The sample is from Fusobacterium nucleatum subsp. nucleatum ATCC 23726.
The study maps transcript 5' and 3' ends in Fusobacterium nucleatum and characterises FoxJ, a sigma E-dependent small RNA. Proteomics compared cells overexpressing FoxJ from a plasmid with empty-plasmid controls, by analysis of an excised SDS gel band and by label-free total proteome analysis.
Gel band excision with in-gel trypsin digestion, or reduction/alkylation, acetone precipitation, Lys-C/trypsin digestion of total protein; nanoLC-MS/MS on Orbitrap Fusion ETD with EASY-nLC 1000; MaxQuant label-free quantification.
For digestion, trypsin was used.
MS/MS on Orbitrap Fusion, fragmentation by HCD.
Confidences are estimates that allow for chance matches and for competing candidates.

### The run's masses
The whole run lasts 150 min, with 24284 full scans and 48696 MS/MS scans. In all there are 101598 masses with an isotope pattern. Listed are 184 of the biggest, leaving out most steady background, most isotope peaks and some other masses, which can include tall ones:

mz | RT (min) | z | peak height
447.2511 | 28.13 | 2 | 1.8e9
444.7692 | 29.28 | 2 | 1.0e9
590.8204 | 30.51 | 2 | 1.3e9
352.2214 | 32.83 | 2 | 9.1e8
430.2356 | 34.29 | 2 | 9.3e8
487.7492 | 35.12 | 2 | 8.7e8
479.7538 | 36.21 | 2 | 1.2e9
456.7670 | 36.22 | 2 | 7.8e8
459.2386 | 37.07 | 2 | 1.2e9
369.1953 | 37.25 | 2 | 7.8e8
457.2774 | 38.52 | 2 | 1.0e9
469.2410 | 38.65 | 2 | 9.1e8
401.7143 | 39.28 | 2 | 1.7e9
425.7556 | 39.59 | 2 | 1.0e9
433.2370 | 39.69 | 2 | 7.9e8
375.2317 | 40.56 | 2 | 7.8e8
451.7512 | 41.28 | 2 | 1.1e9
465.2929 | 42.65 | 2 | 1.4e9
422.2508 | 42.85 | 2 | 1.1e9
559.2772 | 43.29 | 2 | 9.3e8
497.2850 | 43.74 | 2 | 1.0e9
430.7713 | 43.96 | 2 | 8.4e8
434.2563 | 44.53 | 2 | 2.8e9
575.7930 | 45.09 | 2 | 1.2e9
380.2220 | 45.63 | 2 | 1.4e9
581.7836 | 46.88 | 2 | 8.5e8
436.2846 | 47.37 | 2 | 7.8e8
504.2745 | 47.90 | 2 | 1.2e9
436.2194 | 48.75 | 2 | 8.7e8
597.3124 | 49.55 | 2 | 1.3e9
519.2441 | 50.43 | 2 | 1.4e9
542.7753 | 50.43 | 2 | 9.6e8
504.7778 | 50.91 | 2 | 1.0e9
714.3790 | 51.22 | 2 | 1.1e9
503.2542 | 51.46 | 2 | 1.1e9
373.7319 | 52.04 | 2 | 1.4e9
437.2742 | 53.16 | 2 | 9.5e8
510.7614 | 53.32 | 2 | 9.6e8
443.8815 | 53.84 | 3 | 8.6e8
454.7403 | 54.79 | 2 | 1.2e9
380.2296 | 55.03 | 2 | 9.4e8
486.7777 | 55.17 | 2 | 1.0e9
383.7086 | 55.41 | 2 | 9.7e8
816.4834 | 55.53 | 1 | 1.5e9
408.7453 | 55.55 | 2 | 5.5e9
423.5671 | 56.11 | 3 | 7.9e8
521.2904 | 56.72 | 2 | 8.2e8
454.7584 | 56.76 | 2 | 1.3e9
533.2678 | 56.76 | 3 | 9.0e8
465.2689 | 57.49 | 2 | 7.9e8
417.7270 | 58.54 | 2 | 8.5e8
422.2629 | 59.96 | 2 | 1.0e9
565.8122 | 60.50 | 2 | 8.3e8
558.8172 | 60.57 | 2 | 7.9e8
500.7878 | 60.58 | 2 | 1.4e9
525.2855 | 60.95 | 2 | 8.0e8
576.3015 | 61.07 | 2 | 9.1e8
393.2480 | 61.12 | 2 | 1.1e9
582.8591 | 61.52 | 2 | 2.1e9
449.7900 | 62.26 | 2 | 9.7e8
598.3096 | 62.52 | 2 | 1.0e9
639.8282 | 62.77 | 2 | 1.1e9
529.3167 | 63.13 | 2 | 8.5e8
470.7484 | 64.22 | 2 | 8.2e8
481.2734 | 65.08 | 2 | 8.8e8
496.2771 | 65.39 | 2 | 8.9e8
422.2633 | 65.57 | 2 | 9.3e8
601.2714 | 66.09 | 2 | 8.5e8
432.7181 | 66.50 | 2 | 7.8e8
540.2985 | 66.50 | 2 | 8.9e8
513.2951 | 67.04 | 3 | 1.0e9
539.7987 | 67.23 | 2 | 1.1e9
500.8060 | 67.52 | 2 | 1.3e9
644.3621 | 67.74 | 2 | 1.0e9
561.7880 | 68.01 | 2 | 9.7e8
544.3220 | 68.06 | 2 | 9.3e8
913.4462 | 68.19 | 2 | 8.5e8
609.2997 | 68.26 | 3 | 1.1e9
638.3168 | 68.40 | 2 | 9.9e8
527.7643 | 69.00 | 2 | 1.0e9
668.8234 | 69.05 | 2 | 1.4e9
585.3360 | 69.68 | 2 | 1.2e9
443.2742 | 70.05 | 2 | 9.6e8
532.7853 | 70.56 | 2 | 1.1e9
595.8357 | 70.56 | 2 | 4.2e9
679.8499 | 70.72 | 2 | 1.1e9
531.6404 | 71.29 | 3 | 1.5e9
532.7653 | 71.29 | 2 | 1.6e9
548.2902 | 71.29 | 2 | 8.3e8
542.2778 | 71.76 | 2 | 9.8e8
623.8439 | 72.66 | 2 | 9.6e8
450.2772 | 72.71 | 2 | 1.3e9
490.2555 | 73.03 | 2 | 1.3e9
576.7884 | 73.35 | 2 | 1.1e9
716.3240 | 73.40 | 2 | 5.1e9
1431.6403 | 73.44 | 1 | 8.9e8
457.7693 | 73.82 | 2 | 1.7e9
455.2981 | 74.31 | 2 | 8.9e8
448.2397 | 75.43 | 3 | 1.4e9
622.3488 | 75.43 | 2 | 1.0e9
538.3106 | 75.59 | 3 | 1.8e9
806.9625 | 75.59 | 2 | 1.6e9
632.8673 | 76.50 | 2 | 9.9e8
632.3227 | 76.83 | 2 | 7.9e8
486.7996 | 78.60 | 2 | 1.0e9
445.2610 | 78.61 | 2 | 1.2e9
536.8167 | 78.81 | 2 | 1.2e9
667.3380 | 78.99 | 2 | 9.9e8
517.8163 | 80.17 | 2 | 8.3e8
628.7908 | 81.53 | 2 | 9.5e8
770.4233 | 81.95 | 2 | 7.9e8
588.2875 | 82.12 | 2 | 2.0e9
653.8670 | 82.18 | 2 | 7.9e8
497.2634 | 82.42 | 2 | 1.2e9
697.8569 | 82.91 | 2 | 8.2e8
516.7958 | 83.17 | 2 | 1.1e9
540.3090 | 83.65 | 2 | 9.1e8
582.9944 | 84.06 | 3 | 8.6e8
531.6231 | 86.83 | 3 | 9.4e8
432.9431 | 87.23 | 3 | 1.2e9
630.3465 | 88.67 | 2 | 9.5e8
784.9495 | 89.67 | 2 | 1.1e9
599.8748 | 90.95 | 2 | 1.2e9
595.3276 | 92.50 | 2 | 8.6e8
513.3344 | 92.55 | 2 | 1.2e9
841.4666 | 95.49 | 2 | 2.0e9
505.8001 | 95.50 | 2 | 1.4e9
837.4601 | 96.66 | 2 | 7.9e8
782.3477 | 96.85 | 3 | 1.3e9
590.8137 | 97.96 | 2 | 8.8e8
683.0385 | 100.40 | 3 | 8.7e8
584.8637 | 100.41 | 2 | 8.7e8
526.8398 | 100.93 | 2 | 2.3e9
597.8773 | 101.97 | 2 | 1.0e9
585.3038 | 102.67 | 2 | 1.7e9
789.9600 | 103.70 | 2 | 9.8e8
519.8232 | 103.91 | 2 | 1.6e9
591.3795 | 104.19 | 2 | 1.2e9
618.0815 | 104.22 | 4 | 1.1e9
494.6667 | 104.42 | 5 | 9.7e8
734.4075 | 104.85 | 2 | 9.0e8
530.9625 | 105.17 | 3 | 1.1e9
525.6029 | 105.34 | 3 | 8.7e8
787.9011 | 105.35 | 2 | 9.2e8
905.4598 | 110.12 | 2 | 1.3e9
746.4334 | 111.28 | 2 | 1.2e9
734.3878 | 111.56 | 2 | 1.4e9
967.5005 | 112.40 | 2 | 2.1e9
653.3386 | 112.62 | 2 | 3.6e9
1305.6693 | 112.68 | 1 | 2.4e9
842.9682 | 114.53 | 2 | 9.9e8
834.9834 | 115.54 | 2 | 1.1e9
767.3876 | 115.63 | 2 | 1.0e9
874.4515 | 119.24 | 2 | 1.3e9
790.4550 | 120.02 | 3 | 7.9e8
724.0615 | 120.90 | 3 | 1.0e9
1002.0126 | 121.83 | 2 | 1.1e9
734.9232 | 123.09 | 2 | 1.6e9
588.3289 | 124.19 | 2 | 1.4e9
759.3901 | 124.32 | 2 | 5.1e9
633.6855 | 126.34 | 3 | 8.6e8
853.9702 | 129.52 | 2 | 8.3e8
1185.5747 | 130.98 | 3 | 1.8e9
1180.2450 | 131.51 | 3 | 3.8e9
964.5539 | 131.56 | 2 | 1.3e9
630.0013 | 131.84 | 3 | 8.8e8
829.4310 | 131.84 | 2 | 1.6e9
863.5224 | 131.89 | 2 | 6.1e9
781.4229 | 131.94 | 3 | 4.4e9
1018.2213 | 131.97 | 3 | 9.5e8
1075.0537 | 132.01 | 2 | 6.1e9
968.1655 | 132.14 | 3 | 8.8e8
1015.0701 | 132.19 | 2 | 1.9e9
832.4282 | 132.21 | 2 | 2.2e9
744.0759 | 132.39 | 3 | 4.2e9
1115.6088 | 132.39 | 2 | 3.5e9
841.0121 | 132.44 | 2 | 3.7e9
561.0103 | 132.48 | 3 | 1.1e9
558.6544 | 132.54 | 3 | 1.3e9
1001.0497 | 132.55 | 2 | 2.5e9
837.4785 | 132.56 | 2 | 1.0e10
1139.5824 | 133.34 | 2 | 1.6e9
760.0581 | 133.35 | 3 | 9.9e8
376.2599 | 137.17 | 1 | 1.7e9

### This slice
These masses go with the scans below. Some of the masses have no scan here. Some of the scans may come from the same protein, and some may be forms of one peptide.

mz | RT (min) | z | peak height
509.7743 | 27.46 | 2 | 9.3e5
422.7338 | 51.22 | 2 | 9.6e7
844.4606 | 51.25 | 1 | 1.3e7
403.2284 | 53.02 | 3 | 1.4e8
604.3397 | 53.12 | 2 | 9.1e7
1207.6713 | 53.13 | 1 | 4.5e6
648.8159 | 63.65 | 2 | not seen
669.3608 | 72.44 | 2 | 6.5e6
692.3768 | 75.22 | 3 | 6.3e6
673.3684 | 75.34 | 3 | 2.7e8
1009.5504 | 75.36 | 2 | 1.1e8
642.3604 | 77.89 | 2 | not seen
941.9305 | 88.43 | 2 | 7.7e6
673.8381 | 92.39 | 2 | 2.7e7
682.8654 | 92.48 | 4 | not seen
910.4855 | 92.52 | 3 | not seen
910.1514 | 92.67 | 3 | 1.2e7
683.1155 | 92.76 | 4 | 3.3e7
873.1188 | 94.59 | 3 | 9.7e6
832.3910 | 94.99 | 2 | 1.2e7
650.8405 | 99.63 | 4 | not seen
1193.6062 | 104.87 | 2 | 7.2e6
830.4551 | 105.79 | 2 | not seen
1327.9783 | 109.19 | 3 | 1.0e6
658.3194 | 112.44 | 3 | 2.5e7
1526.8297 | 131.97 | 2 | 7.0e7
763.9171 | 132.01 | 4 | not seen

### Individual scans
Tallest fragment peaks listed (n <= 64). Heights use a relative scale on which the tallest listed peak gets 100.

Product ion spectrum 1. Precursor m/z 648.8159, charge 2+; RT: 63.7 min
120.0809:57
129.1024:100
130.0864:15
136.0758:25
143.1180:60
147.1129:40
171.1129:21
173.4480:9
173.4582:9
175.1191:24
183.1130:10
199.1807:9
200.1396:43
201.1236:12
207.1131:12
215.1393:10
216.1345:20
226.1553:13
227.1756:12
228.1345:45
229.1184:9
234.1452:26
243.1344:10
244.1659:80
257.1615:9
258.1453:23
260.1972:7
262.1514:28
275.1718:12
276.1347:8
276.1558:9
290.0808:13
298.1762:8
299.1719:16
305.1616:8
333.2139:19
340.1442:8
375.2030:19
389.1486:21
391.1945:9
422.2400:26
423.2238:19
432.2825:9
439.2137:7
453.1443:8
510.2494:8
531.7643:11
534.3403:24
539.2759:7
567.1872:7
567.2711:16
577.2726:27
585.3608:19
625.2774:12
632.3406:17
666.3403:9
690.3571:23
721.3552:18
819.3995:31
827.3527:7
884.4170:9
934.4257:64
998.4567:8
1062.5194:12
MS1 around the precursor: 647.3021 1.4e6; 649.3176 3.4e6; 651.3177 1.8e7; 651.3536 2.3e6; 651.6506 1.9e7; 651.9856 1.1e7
Peptide: FSKDEIWESR
Est. probability: 99%
From: ABC transporter, ATP-binding protein (oppF, D5REK3)
Marked peaks: 175.1191 y1 +R | 262.1514 y2 +S | 391.1945 y3 +E | 577.2726 y4 +W | 690.3571 y5 +I | 819.3995 y6 +E | 934.4257 y7 +D | 1062.5194 y8 +K | 531.7643 y8 2+ | 207.1131 a2 | 120.0809 immonium F

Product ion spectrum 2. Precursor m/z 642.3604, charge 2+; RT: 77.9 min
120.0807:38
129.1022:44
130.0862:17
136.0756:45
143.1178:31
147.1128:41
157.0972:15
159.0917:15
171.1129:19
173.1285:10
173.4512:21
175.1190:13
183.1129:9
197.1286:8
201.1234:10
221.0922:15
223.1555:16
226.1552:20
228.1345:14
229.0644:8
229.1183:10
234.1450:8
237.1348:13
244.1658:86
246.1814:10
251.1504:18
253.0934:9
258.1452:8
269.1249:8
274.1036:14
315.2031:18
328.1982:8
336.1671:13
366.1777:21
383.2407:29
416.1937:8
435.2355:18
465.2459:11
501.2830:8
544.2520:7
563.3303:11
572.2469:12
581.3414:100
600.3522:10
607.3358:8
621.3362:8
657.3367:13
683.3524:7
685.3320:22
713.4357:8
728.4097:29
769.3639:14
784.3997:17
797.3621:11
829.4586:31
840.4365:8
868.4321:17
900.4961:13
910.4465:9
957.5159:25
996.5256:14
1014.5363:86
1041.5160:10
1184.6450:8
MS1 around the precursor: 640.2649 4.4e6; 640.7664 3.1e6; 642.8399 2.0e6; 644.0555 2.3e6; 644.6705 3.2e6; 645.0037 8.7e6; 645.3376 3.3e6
Peptide: VGIGGATFPTHVK
Est. probability: 99%
From: Ion-translocating oxidoreductase complex subunit C (rnfC, D5RF80)
Marked peaks: 147.1128 y1 +K | 246.1814 y2 +V | 383.2407 y3 +H | 581.3414 y5 +PT | 728.4097 y6 +F | 829.4586 y7 +T | 900.4961 y8 +A | 957.5159 y9 +G | 1014.5363 y10 +G | 1184.6450 y12 +GI | 157.0972 b2 +VG | 130.0862 y1-NH3 | 563.3303 y5-H2O | 996.5256 y10-H2O | 129.1022 a2 | 143.1178 internal-GI-CO | 171.1129 internal-GI | 228.1345 internal-GIG | 237.1348 internal-HV | 336.1671 internal-PTH | 435.2355 internal-PTHV | 120.0807 immonium F

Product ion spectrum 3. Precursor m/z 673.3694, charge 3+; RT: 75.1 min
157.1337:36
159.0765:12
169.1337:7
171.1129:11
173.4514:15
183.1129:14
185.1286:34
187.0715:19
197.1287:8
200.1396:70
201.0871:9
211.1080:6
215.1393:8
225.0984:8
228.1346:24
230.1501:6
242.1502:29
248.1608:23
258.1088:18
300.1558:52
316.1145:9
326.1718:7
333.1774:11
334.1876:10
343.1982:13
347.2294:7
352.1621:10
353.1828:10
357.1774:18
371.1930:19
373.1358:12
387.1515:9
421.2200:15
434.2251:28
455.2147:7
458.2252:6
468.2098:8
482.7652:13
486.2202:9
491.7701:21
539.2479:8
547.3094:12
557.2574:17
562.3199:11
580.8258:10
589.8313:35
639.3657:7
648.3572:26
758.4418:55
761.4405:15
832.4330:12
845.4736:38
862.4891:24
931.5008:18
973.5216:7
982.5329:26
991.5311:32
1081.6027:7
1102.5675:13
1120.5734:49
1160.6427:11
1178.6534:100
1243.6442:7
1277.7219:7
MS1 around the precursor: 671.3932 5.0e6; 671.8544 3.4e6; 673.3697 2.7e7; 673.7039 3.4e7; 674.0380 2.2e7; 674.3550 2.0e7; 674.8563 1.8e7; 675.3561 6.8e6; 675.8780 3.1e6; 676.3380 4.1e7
Peptide: IADAEGLAVPVHSPVSGAVTK
Est. probability: 99%
From: Ion-translocating oxidoreductase complex subunit C (rnfC, D5RF80)
Marked peaks: 248.1608 y2 +TK | 347.2294 y3 +V | 562.3199 y6 +SGA | 758.4418 y8 +PV | 845.4736 y9 +S | 982.5329 y10 +H | 491.7701 y10 2+ | 1081.6027 y11 +V | 1178.6534 y12 +P | 589.8313 y12 2+ | 1277.7219 y13 +V | 639.3657 y13 2+ | 185.1286 b2 +IA | 300.1558 b3 +D | 371.1930 b4 +A | 557.2574 b6 +EG | 230.1501 y2-H2O | 482.7652 y10-H2O 2+ | 1160.6427 y12-H2O | 580.8258 y12-H2O 2+ | 353.1828 b4-H2O | 539.2479 b6-H2O | 157.1337 a2 | 343.1982 a4 | 159.0765 internal-AD-CO | 169.1337 internal-VP-CO | 171.1129 internal-GL | 187.0715 internal-AD | 197.1287 internal-VP | 201.0871 internal-AE | 225.0984 internal-HS | 242.1502 internal-GLA | 258.1088 internal-ADA | 316.1145 internal-DAE | 334.1876 internal-PVH | 373.1358 internal-DAEG | 387.1515 internal-ADAE | 421.2200 internal-PVHS
Apparently also in the isolation window: NLEETLTITGEK/2 at m/z 674.36, with 228.1346 b2 | 333.1774 y3 | 357.1774 b3 | 434.2251 y4 | 486.2202 b4 | 547.3094 y5 | 648.3572 y6 | 761.4405 y7 | 862.4891 y8 | 991.5311 y9 | 1120.5734 y10

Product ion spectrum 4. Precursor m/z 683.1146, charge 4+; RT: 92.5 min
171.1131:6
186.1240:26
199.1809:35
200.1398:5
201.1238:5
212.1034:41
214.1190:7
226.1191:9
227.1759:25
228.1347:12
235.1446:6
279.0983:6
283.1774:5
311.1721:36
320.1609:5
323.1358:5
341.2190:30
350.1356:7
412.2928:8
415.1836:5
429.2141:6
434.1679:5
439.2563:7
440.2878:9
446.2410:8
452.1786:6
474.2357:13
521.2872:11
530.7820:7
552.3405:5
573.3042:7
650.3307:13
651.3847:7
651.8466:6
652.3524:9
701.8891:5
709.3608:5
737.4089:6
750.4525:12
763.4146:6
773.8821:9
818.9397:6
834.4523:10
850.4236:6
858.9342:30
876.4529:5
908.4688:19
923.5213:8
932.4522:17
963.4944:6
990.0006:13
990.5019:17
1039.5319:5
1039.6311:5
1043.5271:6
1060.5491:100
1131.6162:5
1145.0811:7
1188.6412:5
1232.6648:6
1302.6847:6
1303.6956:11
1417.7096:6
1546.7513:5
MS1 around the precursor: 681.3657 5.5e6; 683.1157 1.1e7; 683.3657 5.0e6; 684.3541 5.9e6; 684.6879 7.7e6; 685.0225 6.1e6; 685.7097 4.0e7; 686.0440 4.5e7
Peptide: ILNVPNVYVGIEDNKPEAIESMRK as its M+1 isotope
Est. probability: 90%
From: Ion-translocating oxidoreductase complex subunit C (rnfC, D5RF80)
Marked peaks: 521.2872 y4 | 650.3307 y5 +E | 763.4146 y6 +I | 834.4523 y7 +A | 963.4944 y8 +E | 1060.5491 y9 +P | 530.7820 y9 2+ | 1188.6412 y10 +K | 1302.6847 y11 +N | 651.8466 y11 2+ | 1417.7096 y12 +D | 709.3608 y12 2+ | 1546.7513 y13 +E | 773.8821 y13 2+ | 858.9342 y15 2+ +GI | 908.4688 y16 2+ +V | 990.0006 y17 2+ +Y | 1039.5319 y18 2+ +V | 1145.0811 y20 2+ +PN | 227.1759 b2 +IL | 341.2190 b3 +N | 440.2878 b4 +V | 651.3847 b6 +PN | 750.4525 b7 +V | 1043.5271 y9-NH3 | 850.4236 y15-NH3 2+ | 199.1809 a2 | 412.2928 a4 | 171.1131 internal-GI | 186.1240 internal-NV-CO | 200.1398 internal-LN-CO | 212.1034 internal-PN | 214.1190 internal-NV | 228.1347 internal-LN | 311.1721 internal-NVP | 320.1609 internal-YVG | 415.1836 internal-GIED | 474.2357 internal-PNVY | 573.3042 internal-PNVYV | 652.3524 y11 2+ isotope | 990.5019 y17 2+ isotope | 1303.6956 y11 isotope

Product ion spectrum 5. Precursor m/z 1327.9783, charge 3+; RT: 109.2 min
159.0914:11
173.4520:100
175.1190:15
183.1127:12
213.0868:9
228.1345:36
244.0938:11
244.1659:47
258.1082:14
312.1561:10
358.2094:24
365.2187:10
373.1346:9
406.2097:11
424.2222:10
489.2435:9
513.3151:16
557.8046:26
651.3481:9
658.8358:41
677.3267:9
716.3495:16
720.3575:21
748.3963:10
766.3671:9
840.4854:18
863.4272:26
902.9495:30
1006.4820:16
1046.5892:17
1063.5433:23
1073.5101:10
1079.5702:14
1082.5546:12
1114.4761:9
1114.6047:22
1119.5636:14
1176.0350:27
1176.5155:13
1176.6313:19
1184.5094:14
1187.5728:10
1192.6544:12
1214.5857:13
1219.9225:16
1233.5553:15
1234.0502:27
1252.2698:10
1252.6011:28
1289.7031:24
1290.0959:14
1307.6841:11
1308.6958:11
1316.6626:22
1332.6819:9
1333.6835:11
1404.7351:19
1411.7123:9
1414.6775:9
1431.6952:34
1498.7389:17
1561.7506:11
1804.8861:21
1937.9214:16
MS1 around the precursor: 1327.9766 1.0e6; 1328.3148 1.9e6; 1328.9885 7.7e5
Peptide: LNPPPNTQLDSLILNGAEC(cam)EPYLN(deam)SDNRLMLENPK as its M+1 isotope
Est. probability: 60%
From: Ion-translocating oxidoreductase complex subunit C (rnfC, D5RF80), if the peptide is right
Marked peaks: 244.1659 y2 +PK | 358.2094 y3 +N | 1114.6047 y9 | 557.8046 y9 2+ | 1316.6626 y11 +SD | 658.8358 y11 2+ | 1431.6952 y12 +N(deam) | 716.3495 y12 2+ | 1804.8861 y15 +PYL | 902.9495 y15 2+ | 1176.0350 y20 2+ | 228.1345 b2 +LN | 1414.6775 y12-NH3 | 258.1082 internal-GAE | 406.2097 internal-NPPP | 651.3481 internal-PPNTQL

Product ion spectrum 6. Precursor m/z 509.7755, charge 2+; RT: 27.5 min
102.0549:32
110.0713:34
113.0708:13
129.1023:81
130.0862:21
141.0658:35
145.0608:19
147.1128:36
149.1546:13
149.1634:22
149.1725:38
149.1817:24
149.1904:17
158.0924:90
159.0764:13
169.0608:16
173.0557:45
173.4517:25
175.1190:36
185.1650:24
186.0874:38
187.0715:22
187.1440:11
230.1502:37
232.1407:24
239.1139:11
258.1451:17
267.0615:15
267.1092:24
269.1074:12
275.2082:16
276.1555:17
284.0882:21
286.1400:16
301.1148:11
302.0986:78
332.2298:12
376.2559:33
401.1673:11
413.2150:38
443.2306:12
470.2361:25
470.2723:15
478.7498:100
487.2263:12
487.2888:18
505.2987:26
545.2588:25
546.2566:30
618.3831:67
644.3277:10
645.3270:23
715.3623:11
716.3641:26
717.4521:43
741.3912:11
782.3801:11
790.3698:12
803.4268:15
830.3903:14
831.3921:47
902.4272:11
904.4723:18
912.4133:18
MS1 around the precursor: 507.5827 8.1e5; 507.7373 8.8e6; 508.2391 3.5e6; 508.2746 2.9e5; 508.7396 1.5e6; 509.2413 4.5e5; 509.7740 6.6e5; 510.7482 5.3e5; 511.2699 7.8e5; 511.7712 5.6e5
Peptide: unknown

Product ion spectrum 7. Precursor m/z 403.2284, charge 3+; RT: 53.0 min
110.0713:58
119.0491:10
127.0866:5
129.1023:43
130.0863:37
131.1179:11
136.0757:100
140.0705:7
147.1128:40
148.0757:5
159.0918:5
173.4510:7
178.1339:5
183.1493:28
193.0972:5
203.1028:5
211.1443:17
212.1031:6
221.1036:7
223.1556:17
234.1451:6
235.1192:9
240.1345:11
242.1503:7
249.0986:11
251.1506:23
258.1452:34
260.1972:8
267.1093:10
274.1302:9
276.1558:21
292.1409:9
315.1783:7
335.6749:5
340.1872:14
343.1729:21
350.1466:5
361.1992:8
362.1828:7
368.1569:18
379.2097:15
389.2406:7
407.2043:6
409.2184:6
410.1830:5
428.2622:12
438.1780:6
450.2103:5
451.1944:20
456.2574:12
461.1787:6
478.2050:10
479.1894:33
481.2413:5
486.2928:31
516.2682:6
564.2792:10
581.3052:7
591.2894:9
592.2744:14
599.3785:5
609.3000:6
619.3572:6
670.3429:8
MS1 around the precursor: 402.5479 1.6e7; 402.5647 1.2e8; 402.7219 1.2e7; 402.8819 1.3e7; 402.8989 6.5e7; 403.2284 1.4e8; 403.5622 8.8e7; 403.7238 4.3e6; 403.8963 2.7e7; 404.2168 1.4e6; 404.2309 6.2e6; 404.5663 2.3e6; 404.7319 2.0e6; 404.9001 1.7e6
Peptide: IQTEHLPIEK
Est. probability: 99%
From: Ion-translocating oxidoreductase complex subunit C (rnfC, D5RF80)
Marked peaks: 147.1128 y1 +K | 276.1558 y2 +E | 389.2406 y3 +I | 486.2928 y4 +P | 599.3785 y5 +L | 242.1503 b2 +IQ | 609.3000 b5 +TEH | 129.1023 y1-H2O | 130.0863 y1-NH3 | 258.1452 y2-H2O | 591.2894 b5-H2O | 592.2744 b5-NH3 | 581.3052 a5 | 340.1872 internal-PIE | 350.1466 internal-TEH-H2O | 368.1569 internal-TEH | 481.2413 internal-TEHL | 110.0713 immonium H

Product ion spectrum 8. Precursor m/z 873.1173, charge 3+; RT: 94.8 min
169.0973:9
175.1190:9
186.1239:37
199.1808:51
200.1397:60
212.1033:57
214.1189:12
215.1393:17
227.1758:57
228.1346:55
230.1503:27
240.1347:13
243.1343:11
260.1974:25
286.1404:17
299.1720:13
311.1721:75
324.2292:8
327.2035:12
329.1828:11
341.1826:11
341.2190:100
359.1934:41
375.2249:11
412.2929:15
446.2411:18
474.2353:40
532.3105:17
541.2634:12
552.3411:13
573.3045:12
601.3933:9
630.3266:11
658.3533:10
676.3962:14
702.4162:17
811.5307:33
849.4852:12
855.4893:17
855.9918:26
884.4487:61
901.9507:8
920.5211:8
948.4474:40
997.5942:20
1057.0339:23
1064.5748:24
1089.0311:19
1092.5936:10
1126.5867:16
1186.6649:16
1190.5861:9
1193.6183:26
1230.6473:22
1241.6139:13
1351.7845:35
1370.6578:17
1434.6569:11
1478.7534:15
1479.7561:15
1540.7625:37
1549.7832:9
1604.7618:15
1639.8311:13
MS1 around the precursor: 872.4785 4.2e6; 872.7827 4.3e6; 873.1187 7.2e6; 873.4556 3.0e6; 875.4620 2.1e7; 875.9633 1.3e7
Peptide: ILNVPNVYVGIEDNKPEAIESM(ox)R as its M+1 isotope
Est. probability: 90%
From: Ion-translocating oxidoreductase complex subunit C (rnfC, D5RF80)
Marked peaks: 175.1190 y1 +R | 948.4474 y8 | 1190.5861 y10 +NK | 1434.6569 y12 +ED | 1604.7618 y14 +GI | 1089.0311 y19 2+ | 227.1758 b2 +IL | 341.2190 b3 +N | 474.2353 y4-CH4SO | 658.3533 y6-CH4SO | 884.4487 y8-CH4SO | 1126.5867 y10-CH4SO | 1241.6139 y11-CH4SO | 1370.6578 y12-CH4SO | 1540.7625 y14-CH4SO | 1639.8311 y15-CH4SO | 1057.0339 y19-CH4SO 2+ | 199.1808 a2 | 311.1721 internal-NVP | 327.2035 internal-LNV | 573.3045 internal-PNVYV | 630.3266 internal-PNVYVG

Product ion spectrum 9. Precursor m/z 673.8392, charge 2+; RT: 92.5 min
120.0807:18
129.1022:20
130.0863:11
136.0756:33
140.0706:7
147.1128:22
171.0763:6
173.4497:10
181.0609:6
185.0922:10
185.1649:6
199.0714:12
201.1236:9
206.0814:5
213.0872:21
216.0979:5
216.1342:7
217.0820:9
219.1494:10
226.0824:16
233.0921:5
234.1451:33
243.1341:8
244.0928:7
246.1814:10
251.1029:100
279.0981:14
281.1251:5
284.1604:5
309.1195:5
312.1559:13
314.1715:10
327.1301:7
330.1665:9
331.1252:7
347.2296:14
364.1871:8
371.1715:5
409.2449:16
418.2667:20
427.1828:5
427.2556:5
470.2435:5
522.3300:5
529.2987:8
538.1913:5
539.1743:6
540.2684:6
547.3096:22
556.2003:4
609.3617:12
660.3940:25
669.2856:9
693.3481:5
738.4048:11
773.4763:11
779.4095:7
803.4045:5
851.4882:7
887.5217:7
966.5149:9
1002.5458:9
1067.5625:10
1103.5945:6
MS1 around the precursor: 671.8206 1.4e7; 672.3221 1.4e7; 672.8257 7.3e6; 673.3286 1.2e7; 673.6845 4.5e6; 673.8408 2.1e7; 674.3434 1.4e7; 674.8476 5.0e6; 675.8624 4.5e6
Peptide: ENTDNLIEALSK
Est. probability: 90%
From: ABC transporter, substrate-binding protein (HMPREF0397_1683, D5REP8)
Marked peaks: 147.1128 y1 +K | 234.1451 y2 +S | 347.2296 y3 +L | 418.2667 y4 +A | 547.3096 y5 +E | 660.3940 y6 +I | 773.4763 y7 +L | 887.5217 y8 +N | 1002.5458 y9 +D | 1103.5945 y10 +T | 244.0928 b2 +EN | 129.1022 y1-H2O | 130.0863 y1-NH3 | 216.1342 y2-H2O | 529.2987 y5-H2O | 226.0824 b2-H2O | 327.1301 b3-H2O | 556.2003 b5-H2O | 669.2856 b6-H2O | 216.0979 a2 | 314.1715 internal-IEA | 331.1252 internal-NTD | 427.2556 internal-LIEA
Apparently also in the isolation window: DYTDLESLYVK/2 at m/z 673.33, with 246.1814 y2 | 279.0981 b2 | 409.2449 y3 | 522.3300 y4 | 609.3617 y5 | 738.4048 y6 | 851.4882 y7 | 966.5149 y8 | 1067.5625 y9

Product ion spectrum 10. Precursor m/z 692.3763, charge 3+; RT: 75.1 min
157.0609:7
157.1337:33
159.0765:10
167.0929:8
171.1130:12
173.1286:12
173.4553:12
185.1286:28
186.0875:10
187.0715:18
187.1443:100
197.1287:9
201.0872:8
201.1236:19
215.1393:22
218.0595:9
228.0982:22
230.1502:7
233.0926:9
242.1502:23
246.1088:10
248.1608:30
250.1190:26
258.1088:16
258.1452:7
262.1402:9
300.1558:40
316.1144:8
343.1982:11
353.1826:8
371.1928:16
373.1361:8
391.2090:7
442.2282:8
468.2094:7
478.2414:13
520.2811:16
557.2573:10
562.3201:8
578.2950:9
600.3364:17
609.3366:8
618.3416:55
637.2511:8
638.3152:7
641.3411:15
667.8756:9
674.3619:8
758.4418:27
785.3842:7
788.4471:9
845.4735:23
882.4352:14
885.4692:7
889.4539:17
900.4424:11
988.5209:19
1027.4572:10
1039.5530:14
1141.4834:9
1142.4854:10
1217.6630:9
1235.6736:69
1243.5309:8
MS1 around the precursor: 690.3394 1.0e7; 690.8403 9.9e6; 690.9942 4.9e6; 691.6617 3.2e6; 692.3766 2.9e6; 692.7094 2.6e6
Against scan 3, this peptide measures about 57.02 Da heavier. Shared peaks include scan 3's b2, b3, b4, b6, y2, y6, y8 and y9. Shifted by that mass, divided by the ion's charge: that scan's y10 to 1039.5530, y10 2+ to 520.2811, y12 to 1235.6736, y12 2+ to 618.3416, y13 2+ to 667.8756.
Peptide: IADAEGLAVPVH(cam)SPVSGAVTK
Est. probability: 90%
From: Ion-translocating oxidoreductase complex subunit C (rnfC, D5RF80)
Marked peaks: 248.1608 y2 +TK | 562.3201 y6 | 758.4418 y8 +PV | 845.4735 y9 +S | 1039.5530 y10 +H(cam) | 520.2811 y10 2+ | 1235.6736 y12 +PV | 618.3416 y12 2+ | 667.8756 y13 2+ +V | 788.4471 y16 2+ +GLA | 185.1286 b2 +IA | 300.1558 b3 +D | 371.1928 b4 +A | 557.2573 b6 +EG | 230.1502 y2-H2O | 201.1236 y4-NH3 2+ | 1217.6630 y12-H2O | 609.3366 y12-H2O 2+ | 353.1826 b4-H2O | 157.1337 a2 | 343.1982 a4 | 159.0765 internal-AD-CO | 171.1130 internal-GL | 187.0715 internal-AD | 197.1287 internal-VP | 201.0872 internal-AE | 242.1502 internal-GLA | 258.1088 internal-ADA | 316.1144 internal-DAE | 373.1361 internal-DAEG | 391.2090 internal-PVH(cam) | 478.2414 internal-PVH(cam)S | 674.3619 internal-PVH(cam)SPV

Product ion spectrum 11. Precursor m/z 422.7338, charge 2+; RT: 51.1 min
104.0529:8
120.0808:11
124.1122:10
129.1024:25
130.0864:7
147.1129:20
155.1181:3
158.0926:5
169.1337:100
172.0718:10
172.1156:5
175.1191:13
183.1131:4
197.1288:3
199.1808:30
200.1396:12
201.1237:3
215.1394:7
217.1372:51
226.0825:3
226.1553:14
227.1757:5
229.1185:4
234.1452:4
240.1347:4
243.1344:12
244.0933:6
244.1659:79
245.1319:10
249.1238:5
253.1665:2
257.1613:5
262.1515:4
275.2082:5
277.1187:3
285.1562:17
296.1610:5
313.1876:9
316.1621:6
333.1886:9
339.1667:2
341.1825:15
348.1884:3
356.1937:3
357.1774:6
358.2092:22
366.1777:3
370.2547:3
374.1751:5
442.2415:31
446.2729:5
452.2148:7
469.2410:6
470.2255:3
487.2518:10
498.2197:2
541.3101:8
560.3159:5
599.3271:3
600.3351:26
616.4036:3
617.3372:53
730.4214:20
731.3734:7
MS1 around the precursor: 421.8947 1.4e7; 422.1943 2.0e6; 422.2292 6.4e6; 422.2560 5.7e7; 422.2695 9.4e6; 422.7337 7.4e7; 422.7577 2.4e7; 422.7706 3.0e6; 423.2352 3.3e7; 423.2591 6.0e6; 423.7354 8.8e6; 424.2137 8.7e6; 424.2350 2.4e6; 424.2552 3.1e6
Peptide: LMLENPK
Est. probability: 99%
From: Ion-translocating oxidoreductase complex subunit C (rnfC, D5RF80)
Marked peaks: 147.1129 y1 +K | 244.1659 y2 +P | 600.3351 y5 +LEN | 731.3734 y6 +M | 245.1319 b2 +LM | 129.1024 y1-H2O | 130.0864 y1-NH3 | 226.1553 y2-H2O | 341.1825 y3-NH3 | 469.2410 y4-H2O | 470.2255 y4-NH3 | 217.1372 a2 | 339.1667 internal-LEN-H2O | 357.1774 internal-LEN | 374.1751 internal-MLE | 104.0529 immonium M
Apparently also in the isolation window: ILGNIASR/2 at m/z 422.26, with 175.1191 y1 | 227.1757 b2 | 262.1515 y2 | 333.1886 y3 | 446.2729 y4 | 560.3159 y5 | 617.3372 y6 | 730.4214 y7

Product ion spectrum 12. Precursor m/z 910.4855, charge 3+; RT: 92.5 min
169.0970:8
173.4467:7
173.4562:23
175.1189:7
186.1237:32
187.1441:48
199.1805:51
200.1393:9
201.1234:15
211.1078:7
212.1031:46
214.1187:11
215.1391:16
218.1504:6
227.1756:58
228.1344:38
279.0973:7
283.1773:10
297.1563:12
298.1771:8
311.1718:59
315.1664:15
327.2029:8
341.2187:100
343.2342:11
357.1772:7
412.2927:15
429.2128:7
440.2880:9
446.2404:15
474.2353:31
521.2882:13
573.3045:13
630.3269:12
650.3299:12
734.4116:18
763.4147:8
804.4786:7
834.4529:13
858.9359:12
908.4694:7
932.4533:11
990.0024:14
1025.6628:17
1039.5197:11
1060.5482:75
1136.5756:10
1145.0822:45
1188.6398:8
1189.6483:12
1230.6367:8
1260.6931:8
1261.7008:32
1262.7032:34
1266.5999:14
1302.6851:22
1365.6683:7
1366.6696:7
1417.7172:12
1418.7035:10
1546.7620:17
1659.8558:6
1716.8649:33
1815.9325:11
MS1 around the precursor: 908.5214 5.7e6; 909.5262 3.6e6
Peptide: ILNVPNVYVGIEDNKPEAIESMRK as its M+1 isotope
Est. probability: 90%
From: Ion-translocating oxidoreductase complex subunit C (rnfC, D5RF80)
Marked peaks: 521.2882 y4 | 650.3299 y5 +E | 763.4147 y6 +I | 834.4529 y7 +A | 1060.5482 y9 +PE | 1188.6398 y10 +K | 1302.6851 y11 +N | 1417.7172 y12 +D | 1546.7620 y13 +E | 1659.8558 y14 +I | 1716.8649 y15 +G | 858.9359 y15 2+ | 1815.9325 y16 +V | 908.4694 y16 2+ | 990.0024 y17 2+ +Y | 1145.0822 y20 2+ +PNV | 227.1756 b2 +IL | 341.2187 b3 +N | 440.2880 b4 +V | 1136.5756 y20-NH3 2+ | 199.1805 a2 | 412.2927 a4 | 186.1237 internal-NV-CO | 200.1393 internal-LN-CO | 212.1031 internal-PN | 214.1187 internal-NV | 228.1344 internal-LN | 311.1718 internal-NVP | 327.2029 internal-LNV | 474.2353 internal-PNVY | 573.3045 internal-PNVYV | 630.3269 internal-PNVYVG | 1189.6483 y10 isotope

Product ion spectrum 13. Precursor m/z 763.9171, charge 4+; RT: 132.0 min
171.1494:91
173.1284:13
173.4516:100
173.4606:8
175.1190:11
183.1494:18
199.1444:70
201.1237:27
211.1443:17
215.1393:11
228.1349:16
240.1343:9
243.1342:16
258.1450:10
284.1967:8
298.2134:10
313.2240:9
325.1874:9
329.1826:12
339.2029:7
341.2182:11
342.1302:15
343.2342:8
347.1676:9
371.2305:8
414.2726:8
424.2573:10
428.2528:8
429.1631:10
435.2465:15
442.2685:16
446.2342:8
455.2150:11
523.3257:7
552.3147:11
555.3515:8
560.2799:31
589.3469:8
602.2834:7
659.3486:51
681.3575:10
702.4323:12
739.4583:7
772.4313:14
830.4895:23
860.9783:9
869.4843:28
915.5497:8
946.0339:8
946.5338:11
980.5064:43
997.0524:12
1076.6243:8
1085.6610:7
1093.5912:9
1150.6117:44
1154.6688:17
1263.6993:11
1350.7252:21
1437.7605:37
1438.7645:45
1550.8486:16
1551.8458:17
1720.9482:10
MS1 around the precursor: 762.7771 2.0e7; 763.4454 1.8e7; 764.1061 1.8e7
Peptide: LESPDEIFVPLLQHIGAPLNPLVNVGDR
Est. probability: 45%
Also possible: LESPDEIFVPLLQHIGAPLNPIVNVGDR - 45%
From: Ion-translocating oxidoreductase complex subunit C (rnfC, D5RF80)
Marked peaks under the best match: 175.1190 y1 +R | 347.1676 y3 +GD | 446.2342 y4 +V | 560.2799 y5 +N | 659.3486 y6 +V | 772.4313 y7 +L | 869.4843 y8 +P | 435.2465 y8 2+ | 243.1342 b2 +LE | 215.1393 a2 | 325.1874 internal-PLN | 339.2029 internal-IGAP | 342.1302 internal-PDE | 424.2573 internal-NPLV | 429.1631 internal-ESPD | 455.2150 internal-PDEI | 523.3257 internal-PLVNV | 589.3469 internal-PLLQH | 602.2834 internal-PDEIF | 702.4323 internal-PLLQHI

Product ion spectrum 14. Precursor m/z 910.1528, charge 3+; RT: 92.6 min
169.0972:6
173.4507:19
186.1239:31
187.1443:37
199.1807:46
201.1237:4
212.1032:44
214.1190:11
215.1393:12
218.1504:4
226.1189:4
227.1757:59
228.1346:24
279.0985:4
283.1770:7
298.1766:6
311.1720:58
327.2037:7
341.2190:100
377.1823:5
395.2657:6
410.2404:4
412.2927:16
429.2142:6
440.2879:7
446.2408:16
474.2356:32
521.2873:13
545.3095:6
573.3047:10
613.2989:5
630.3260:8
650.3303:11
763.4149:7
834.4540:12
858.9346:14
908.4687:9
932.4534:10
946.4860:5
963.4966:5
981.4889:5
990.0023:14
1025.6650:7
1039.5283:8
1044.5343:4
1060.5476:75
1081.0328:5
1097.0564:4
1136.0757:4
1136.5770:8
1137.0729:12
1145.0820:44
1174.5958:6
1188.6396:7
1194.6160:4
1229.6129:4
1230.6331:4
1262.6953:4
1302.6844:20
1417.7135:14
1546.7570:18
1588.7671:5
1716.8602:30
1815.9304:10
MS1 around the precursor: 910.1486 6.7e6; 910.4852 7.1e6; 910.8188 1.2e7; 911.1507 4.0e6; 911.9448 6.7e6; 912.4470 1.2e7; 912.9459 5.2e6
Peptide: ILNVPNVYVGIEDNKPEAIESMRK
Est. probability: 99%
From: Ion-translocating oxidoreductase complex subunit C (rnfC, D5RF80)
Marked peaks: 521.2873 y4 | 650.3303 y5 +E | 763.4149 y6 +I | 834.4540 y7 +A | 963.4966 y8 +E | 1060.5476 y9 +P | 1188.6396 y10 +K | 1302.6844 y11 +N | 1417.7135 y12 +D | 1546.7570 y13 +E | 1716.8602 y15 +GI | 858.9346 y15 2+ | 1815.9304 y16 +V | 908.4687 y16 2+ | 990.0023 y17 2+ +Y | 1039.5283 y18 2+ +V | 1145.0820 y20 2+ +PN | 1194.6160 y21 2+ +V | 227.1757 b2 +IL | 341.2190 b3 +N | 440.2879 b4 +V | 981.4889 y17-NH3 2+ | 1136.0757 y20-H2O 2+ | 1136.5770 y20-NH3 2+ | 199.1807 a2 | 412.2927 a4 | 186.1239 internal-NV-CO | 212.1032 internal-PN | 214.1190 internal-NV | 228.1346 internal-LN | 311.1720 internal-NVP | 327.2037 internal-LNV | 377.1823 internal-NVY | 410.2404 internal-VPNV | 474.2356 internal-PNVY | 573.3047 internal-PNVYV | 630.3260 internal-PNVYVG | 1137.0729 y20-NH3 2+ isotope

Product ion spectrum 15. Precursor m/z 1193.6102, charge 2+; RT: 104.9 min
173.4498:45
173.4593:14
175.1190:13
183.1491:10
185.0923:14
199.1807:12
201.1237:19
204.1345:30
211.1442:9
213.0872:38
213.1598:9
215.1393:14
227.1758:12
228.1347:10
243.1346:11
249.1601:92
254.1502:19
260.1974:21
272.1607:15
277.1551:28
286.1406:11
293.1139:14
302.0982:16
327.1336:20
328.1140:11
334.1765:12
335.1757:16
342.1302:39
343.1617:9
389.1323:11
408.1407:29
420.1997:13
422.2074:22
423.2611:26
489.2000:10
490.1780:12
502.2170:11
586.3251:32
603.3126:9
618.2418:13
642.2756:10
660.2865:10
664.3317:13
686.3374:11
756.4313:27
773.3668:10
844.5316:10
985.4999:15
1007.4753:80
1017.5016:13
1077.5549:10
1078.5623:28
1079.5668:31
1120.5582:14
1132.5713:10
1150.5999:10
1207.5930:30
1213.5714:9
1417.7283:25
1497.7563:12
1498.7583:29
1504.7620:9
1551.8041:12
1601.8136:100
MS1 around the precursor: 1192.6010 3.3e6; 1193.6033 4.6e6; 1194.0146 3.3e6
Peptide: IASIEGDVPSPISLPSGC(cam)VFQGR
Est. probability: 90%
From: ABC transporter, ATP-binding protein (oppF, D5REK3)
Marked peaks: 175.1190 y1 +R | 1007.4753 y9 | 1120.5582 y10 +L | 1207.5930 y11 +S | 1417.7283 y13 +PI | 1504.7620 y14 +S | 1601.8136 y15 +P | 272.1607 b3 +IAS | 686.3374 b7 | 254.1502 b3-H2O | 302.0982 internal-EGD

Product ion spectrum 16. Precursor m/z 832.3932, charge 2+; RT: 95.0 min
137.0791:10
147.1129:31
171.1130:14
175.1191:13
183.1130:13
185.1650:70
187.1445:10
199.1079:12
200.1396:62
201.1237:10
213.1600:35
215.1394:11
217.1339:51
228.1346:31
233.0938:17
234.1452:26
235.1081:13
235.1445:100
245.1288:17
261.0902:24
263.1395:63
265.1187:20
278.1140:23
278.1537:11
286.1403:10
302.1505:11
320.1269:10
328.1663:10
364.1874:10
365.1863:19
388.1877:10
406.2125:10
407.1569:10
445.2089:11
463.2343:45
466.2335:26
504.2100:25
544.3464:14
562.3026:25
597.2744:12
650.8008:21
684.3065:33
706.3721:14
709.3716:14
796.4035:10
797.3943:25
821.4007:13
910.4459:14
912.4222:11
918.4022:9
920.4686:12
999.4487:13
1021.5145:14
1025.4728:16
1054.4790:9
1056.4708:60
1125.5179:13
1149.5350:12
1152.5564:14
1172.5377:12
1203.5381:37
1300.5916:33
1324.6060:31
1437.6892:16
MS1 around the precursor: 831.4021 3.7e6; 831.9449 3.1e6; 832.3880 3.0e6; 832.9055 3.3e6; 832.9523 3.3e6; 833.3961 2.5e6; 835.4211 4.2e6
Peptide: VYTPFGSDISMTMSK
Est. probability: 99%
From: ABC transporter, substrate-binding protein (HMPREF0397_1683, D5REP8)
Marked peaks: 147.1129 y1 +K | 234.1452 y2 +S | 365.1863 y3 +M | 466.2335 y4 +T | 597.2744 y5 +M | 684.3065 y6 +S | 797.3943 y7 +I | 912.4222 y8 +D | 999.4487 y9 +S | 1056.4708 y10 +G | 1203.5381 y11 +F | 1300.5916 y12 +P | 650.8008 y12 2+ | 263.1395 b2 +VY | 364.1874 b3 +T | 245.1288 b2-H2O | 235.1445 a2 | 302.1505 internal-PFG | 320.1269 internal-SMT | 407.1569 internal-FGSD | 504.2100 internal-PFGSD

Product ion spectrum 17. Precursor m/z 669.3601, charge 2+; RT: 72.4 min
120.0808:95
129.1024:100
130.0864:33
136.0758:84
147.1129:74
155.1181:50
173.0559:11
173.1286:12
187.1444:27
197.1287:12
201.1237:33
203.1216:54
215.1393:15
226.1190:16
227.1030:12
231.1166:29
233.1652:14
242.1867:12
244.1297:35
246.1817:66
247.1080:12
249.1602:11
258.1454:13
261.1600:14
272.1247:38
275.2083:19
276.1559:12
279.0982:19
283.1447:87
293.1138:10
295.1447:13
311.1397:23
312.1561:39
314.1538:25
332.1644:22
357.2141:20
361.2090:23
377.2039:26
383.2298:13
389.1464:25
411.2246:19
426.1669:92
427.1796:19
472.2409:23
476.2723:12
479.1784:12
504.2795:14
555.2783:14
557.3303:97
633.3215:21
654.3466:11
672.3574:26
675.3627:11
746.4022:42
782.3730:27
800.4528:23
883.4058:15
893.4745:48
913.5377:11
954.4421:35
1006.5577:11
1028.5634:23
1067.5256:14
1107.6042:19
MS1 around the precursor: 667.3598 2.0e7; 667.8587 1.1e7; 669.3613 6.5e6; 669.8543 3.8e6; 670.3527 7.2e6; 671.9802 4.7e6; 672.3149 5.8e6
Peptide: VMTIFIENDKK
Est. probability: 99%
From: Ion-translocating oxidoreductase complex subunit C (rnfC, D5RF80)
Marked peaks: 147.1129 y1 +K | 275.2083 y2 +K | 504.2795 y4 +ND | 633.3215 y5 +E | 746.4022 y6 +I | 893.4745 y7 +F | 1006.5577 y8 +I | 1107.6042 y9 +T | 231.1166 b2 +VM | 332.1644 b3 +T | 129.1024 y1-H2O | 130.0864 y1-NH3 | 314.1538 b3-H2O | 203.1216 a2 | 120.0808 immonium F
Apparently also in the isolation window: FYDLKDPVDVK/2 at m/z 669.85, with 246.1817 y2 | 311.1397 b2 | 361.2090 y3 | 426.1669 b3 | 557.3303 y5 | 672.3574 y6 | 782.3730 b6 | 800.4528 y7 | 913.5377 y8 | 1028.5634 y9

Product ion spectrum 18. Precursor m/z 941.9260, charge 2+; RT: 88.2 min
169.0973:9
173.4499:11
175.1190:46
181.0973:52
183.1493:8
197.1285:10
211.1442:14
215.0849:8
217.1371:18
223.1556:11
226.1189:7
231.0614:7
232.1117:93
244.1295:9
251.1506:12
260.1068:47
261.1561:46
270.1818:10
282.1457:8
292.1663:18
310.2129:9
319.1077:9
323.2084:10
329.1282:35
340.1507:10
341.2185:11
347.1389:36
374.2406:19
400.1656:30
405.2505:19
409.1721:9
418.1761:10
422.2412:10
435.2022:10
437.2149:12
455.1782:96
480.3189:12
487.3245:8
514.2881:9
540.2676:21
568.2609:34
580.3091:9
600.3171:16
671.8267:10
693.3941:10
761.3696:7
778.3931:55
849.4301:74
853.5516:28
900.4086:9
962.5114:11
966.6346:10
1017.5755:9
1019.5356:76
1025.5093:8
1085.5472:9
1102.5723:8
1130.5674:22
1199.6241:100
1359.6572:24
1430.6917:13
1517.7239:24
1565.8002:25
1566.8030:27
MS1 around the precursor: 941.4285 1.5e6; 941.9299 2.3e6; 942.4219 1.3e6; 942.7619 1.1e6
Peptide: C(cam)VSAC(cam)PMGLEPLMFDR
Est. probability: 85%
From: a variant or close relative of Ion-translocating oxidoreductase complex subunit C (rnfC, D5RF80)
Marked peaks: 175.1190 y1 +R | 437.2149 y3 +FD | 568.2609 y4 +M | 778.3931 y6 +PL | 260.1068 b2 +C(cam)V | 347.1389 b3 +S | 418.1761 b4 +A | 761.3696 y6-NH3 | 329.1282 b3-H2O | 400.1656 b4-H2O | 232.1117 a2 | 319.1077 internal-SAC(cam)

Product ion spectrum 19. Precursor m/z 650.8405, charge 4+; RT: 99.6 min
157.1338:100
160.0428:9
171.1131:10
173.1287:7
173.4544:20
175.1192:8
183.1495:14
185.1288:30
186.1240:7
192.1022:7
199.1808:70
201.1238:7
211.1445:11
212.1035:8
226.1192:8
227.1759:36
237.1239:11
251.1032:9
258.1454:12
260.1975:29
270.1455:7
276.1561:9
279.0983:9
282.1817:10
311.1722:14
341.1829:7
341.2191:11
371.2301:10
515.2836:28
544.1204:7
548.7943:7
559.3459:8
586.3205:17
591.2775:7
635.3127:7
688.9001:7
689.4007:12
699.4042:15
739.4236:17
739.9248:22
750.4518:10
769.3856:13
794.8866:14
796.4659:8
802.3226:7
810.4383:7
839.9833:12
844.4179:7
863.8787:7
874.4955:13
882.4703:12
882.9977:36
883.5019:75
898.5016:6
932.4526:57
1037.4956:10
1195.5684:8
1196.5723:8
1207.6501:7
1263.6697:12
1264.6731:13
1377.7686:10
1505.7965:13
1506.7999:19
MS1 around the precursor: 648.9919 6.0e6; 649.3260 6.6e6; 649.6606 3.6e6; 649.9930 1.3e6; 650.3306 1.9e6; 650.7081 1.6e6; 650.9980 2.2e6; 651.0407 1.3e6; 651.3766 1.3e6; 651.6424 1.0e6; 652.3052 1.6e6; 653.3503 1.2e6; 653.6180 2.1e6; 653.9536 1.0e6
Compared with scan 14, this peptide measures about 128.10 Da lighter. Shared peaks include that scan's b2 and b3. Shifted by that mass, divided by the ion's charge: that scan's y6 to 635.3127 (y5 here), y9 to 932.4526 (y8 here), y15 2+ to 794.8866 (y14 2+ here), y16 2+ to 844.4179 (y15 2+ here).
Peptide: ILNVPNVYVGIEDNKPEAIESMR
Est. probability: 90%
From: Ion-translocating oxidoreductase complex subunit C (rnfC, D5RF80)
Marked peaks: 175.1192 y1 +R | 635.3127 y5 | 932.4526 y8 +PEA | 794.8866 y14 2+ | 844.4179 y15 2+ +V | 227.1759 b2 +IL | 341.2191 b3 +N | 750.4518 b7 | 199.1808 a2 | 311.1722 internal-NVP

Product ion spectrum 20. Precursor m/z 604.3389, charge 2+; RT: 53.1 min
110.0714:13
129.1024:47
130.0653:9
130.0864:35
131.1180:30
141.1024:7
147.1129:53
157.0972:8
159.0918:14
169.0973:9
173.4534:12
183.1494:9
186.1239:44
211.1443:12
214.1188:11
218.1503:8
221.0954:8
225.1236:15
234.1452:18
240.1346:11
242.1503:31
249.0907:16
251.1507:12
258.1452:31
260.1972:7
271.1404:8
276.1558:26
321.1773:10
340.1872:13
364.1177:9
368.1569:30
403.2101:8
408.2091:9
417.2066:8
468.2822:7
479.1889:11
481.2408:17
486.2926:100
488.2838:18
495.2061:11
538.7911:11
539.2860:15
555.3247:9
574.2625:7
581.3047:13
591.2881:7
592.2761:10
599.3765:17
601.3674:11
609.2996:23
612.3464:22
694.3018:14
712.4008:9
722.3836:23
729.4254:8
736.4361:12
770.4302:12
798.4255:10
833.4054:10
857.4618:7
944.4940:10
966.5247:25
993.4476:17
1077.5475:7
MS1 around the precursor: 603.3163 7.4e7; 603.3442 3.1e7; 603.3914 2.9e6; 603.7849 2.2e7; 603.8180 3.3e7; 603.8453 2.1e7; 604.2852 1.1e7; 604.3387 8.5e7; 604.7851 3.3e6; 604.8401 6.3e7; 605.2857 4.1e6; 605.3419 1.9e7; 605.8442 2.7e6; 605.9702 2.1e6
Same neutral mass as scan 7, in a different charge state and at about the same time. The peaks in common include scan 7's b2, b5, y1, y2, y4 and y5.
Peptide: IQTEHLPIEK
Est. probability: 99%
From: Ion-translocating oxidoreductase complex subunit C (rnfC, D5RF80)
Marked peaks: 147.1129 y1 +K | 276.1558 y2 +E | 486.2926 y4 +PI | 599.3765 y5 +L | 736.4361 y6 +H | 966.5247 y8 +TE | 242.1503 b2 +IQ | 609.2996 b5 +TEH | 722.3836 b6 +L | 129.1024 y1-H2O | 130.0864 y1-NH3 | 258.1452 y2-H2O | 468.2822 y4-H2O | 538.7911 y9-H2O 2+ | 539.2860 y9-NH3 2+ | 225.1236 b2-NH3 | 591.2881 b5-H2O | 592.2761 b5-NH3 | 581.3047 a5 | 183.1494 internal-LP-CO | 211.1443 internal-LP | 251.1507 internal-HL | 340.1872 internal-PIE | 368.1569 internal-TEH | 481.2408 internal-TEHL | 110.0714 immonium H
Apparently also in the isolation window: RGELVGWSSSK/2 at m/z 603.32, with 234.1452 y2 | 321.1773 y3 | 408.2091 y4 | 555.3247 b5 | 612.3464 b6 | 798.4255 b7

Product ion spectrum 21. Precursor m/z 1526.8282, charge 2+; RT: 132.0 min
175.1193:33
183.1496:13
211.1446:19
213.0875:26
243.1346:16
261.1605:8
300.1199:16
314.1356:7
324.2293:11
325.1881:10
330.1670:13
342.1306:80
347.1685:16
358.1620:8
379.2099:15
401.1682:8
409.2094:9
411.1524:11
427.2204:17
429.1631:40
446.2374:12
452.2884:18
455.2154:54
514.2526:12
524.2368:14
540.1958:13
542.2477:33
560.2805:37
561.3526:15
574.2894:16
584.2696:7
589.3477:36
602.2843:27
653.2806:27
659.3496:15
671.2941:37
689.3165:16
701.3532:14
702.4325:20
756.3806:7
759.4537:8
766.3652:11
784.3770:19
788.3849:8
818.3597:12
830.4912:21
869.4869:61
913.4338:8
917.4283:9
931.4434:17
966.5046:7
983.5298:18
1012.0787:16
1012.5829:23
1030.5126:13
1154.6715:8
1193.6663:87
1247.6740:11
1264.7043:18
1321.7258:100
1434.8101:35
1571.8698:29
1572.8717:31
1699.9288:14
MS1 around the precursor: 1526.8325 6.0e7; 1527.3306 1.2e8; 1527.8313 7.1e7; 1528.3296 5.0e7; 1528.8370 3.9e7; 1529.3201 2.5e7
Peptide: LESPDEIFVPLLQHIGAPLNPLVNVGDR
Est. probability: 50%
Also possible: LESPDEIFVPLLQHIGAPLNPIVNVGDR - 50%
From: Ion-translocating oxidoreductase complex subunit C (rnfC, D5RF80)
Marked peaks under the best match: 175.1193 y1 +R | 347.1685 y3 +GD | 446.2374 y4 +V | 560.2805 y5 +N | 659.3496 y6 +V | 869.4869 y8 +PL | 983.5298 y9 +N | 1193.6663 y11 +PL | 1264.7043 y12 +A | 1321.7258 y13 +G | 1434.8101 y14 +I | 1571.8698 y15 +H | 1699.9288 y16 +Q | 1012.0787 y19 2+ +PLL | 243.1346 b2 +LE | 330.1670 b3 +S | 427.2204 b4 +P | 542.2477 b5 +D | 671.2941 b6 +E | 784.3770 b7 +I | 931.4434 b8 +F | 1030.5126 b9 +V | 966.5046 y9-NH3 | 1247.6740 y12-NH3 | 409.2094 b4-H2O | 524.2368 b5-H2O | 653.2806 b6-H2O | 766.3652 b7-H2O | 913.4338 b8-H2O | 514.2526 a5 | 756.3806 a7 | 183.1496 internal-PL-CO | 211.1446 internal-PL | 213.0875 internal-PD | 261.1605 internal-IF | 300.1199 internal-SPD | 314.1356 internal-ESP | 324.2293 internal-PLL | 325.1881 internal-PLN | 342.1306 internal-PDE | 358.1620 internal-DEI | 379.2099 internal-LQH | 429.1631 internal-ESPD | 452.2884 internal-PLLQ | 455.2154 internal-PDEI | 589.3477 internal-PLLQH | 602.2843 internal-PDEIF | 701.3532 internal-PDEIFV | 702.4325 internal-PLLQHI | 1012.5829 y19 2+ isotope | 1572.8717 y15 isotope

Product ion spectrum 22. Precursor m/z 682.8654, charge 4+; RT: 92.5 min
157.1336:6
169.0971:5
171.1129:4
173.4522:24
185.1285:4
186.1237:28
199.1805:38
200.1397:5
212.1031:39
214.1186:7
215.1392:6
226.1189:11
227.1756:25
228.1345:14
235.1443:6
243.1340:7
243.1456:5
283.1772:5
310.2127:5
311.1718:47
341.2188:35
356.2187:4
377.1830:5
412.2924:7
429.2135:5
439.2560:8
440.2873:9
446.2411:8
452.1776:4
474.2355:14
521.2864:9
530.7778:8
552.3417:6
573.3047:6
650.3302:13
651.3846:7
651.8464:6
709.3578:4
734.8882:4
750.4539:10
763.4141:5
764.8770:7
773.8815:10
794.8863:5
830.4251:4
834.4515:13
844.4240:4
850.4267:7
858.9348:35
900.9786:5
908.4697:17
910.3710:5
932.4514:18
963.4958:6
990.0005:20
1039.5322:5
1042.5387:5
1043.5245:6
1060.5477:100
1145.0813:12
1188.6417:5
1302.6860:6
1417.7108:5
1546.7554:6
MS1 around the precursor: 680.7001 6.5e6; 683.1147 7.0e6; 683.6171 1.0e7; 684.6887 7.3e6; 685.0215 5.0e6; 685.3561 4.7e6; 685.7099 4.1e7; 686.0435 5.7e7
The same neutral mass as scan 14, in a different charge state and at about the same time. The peaks in common include scan 14's y11, y12, y13, y15 2+, y16 2+, y17 2+, y18 2+ and y20 2+.
Peptide: ILNVPNVYVGIEDNKPEAIESMRK
Est. probability: 99%
From: Ion-translocating oxidoreductase complex subunit C (rnfC, D5RF80)
Marked peaks: 521.2864 y4 | 650.3302 y5 +E | 763.4141 y6 +I | 834.4515 y7 +A | 963.4958 y8 +E | 1060.5477 y9 +P | 530.7778 y9 2+ | 1188.6417 y10 +K | 1302.6860 y11 +N | 651.8464 y11 2+ | 1417.7108 y12 +D | 709.3578 y12 2+ | 1546.7554 y13 +E | 773.8815 y13 2+ | 830.4251 y14 2+ +I | 858.9348 y15 2+ +G | 908.4697 y16 2+ +V | 990.0005 y17 2+ +Y | 1039.5322 y18 2+ +V | 1145.0813 y20 2+ +PN | 227.1756 b2 +IL | 341.2188 b3 +N | 440.2873 b4 +V | 651.3846 b6 +PN | 750.4539 b7 +V | 1042.5387 y9-H2O | 1043.5245 y9-NH3 | 764.8770 y13-H2O 2+ | 850.4267 y15-NH3 2+ | 199.1805 a2 | 412.2924 a4 | 157.1336 internal-AI-CO | 171.1129 internal-GI | 185.1285 internal-AI | 186.1237 internal-NV-CO | 200.1397 internal-LN-CO | 212.1031 internal-PN | 214.1186 internal-NV | 215.1392 internal-IE-CO | 228.1345 internal-LN | 243.1340 internal-IE | 243.1456 internal-NK | 311.1718 internal-NVP | 377.1830 internal-NVY | 474.2355 internal-PNVY | 573.3047 internal-PNVYV

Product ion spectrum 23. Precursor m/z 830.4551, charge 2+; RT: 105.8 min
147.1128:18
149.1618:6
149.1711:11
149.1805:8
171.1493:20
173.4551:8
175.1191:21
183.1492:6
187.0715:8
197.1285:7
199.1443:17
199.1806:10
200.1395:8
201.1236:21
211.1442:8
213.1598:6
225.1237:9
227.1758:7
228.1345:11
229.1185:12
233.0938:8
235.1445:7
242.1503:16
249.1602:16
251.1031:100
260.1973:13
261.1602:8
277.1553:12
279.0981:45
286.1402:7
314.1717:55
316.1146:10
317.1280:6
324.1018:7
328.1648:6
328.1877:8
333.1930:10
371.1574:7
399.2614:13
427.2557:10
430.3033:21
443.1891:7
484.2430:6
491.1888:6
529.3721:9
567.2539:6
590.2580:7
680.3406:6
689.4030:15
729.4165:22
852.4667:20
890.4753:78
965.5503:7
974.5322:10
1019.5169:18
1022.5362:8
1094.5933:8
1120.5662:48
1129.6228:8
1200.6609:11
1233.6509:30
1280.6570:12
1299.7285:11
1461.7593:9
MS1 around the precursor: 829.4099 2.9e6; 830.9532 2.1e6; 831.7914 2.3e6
Peptide: VVDILTEPLINYDR
Est. probability: 99%
From: ABC transporter, ATP-binding protein (oppF, D5REK3)
Marked peaks: 175.1191 y1 +R | 567.2539 y4 +NYD | 680.3406 y5 +I | 890.4753 y7 +PL | 1019.5169 y8 +E | 1120.5662 y9 +T | 1233.6509 y10 +L | 1461.7593 y12 +DI | 199.1443 b2 +VV | 314.1717 b3 +D | 427.2557 b4 +I | 171.1493 a2 | 399.2614 a4 | 328.1877 internal-VDI
Apparently also in the isolation window: DYVGEEIYC(cam)VGLLK/2 at m/z 829.41, with 147.1128 y1 | 260.1973 y2 | 279.0981 b2 | 430.3033 y4 | 529.3721 y5 | 689.4030 y6 | 852.4667 y7 | 965.5503 y8 | 1094.5933 y9 | 1280.6570 y11

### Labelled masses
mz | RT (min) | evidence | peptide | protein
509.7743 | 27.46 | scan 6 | not assigned | -
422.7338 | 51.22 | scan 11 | LMLENPK | rnfC
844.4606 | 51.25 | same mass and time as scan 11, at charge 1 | LMLENPK | rnfC
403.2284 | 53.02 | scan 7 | IQTEHLPIEK | rnfC
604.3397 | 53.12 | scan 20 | IQTEHLPIEK | rnfC
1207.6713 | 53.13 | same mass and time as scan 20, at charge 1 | IQTEHLPIEK | rnfC
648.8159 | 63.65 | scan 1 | FSKDEIWESR | oppF
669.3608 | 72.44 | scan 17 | VMTIFIENDKK | rnfC
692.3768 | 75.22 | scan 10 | IADAEGLAVPVH(cam)SPVSGAVTK | rnfC
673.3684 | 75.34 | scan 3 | IADAEGLAVPVHSPVSGAVTK | rnfC
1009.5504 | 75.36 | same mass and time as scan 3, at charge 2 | IADAEGLAVPVHSPVSGAVTK | rnfC
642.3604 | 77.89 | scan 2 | VGIGGATFPTHVK | rnfC
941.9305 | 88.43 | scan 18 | C(cam)VSAC(cam)PMGLEPLMFDR | a variant or close relative of rnfC
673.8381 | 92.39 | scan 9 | ENTDNLIEALSK | ABC transporter, substrate-binding protein (D5REP8)
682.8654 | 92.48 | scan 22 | ILNVPNVYVGIEDNKPEAIESMRK | rnfC
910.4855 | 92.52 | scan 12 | ILNVPNVYVGIEDNKPEAIESMRK as its M+1 isotope | rnfC
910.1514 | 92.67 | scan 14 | ILNVPNVYVGIEDNKPEAIESMRK | rnfC
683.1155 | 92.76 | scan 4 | ILNVPNVYVGIEDNKPEAIESMRK as its M+1 isotope | rnfC
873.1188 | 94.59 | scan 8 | ILNVPNVYVGIEDNKPEAIESM(ox)R as its M+1 isotope | rnfC
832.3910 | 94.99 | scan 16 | VYTPFGSDISMTMSK | ABC transporter, substrate-binding protein (D5REP8)
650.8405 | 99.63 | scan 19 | ILNVPNVYVGIEDNKPEAIESMR | rnfC
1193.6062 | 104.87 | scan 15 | IASIEGDVPSPISLPSGC(cam)VFQGR | oppF
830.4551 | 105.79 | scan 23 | VVDILTEPLINYDR | oppF
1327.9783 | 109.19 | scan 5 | LNPPPNTQLDSLILNGAEC(cam)EPYLN(deam)SDNRLMLENPK as its M+1 isotope (uncertain) | rnfC, if the peptide is right
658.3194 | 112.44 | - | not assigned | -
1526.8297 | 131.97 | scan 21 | LESPDEIFVPLLQHIGAPLNPLVNVGDR (I or L uncertain) | rnfC
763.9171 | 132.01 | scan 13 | LESPDEIFVPLLQHIGAPLNPLVNVGDR (I or L uncertain) | rnfC

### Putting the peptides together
- Scans 1, 15 and 23: 3 peptides of ABC transporter, ATP-binding protein (oppF, D5REK3). These scans cover residues 84-93, 113-126 and 271-293 of its 328 residues.
- Scans 2, 3, 4, 7, 8, 10, 11, 12, 13, 14, 17, 18, 19, 20, 21 and 22: 9 peptides of Ion-translocating oxidoreductase complex subunit C (rnfC, D5RF80) or of its close relatives. Scan 5 may belong here too.
- Scans 9 and 16: 2 peptides of ABC transporter, substrate-binding protein (HMPREF0397_1683, D5REP8). These scans cover residues 63-77 and 299-310 of its 310 residues.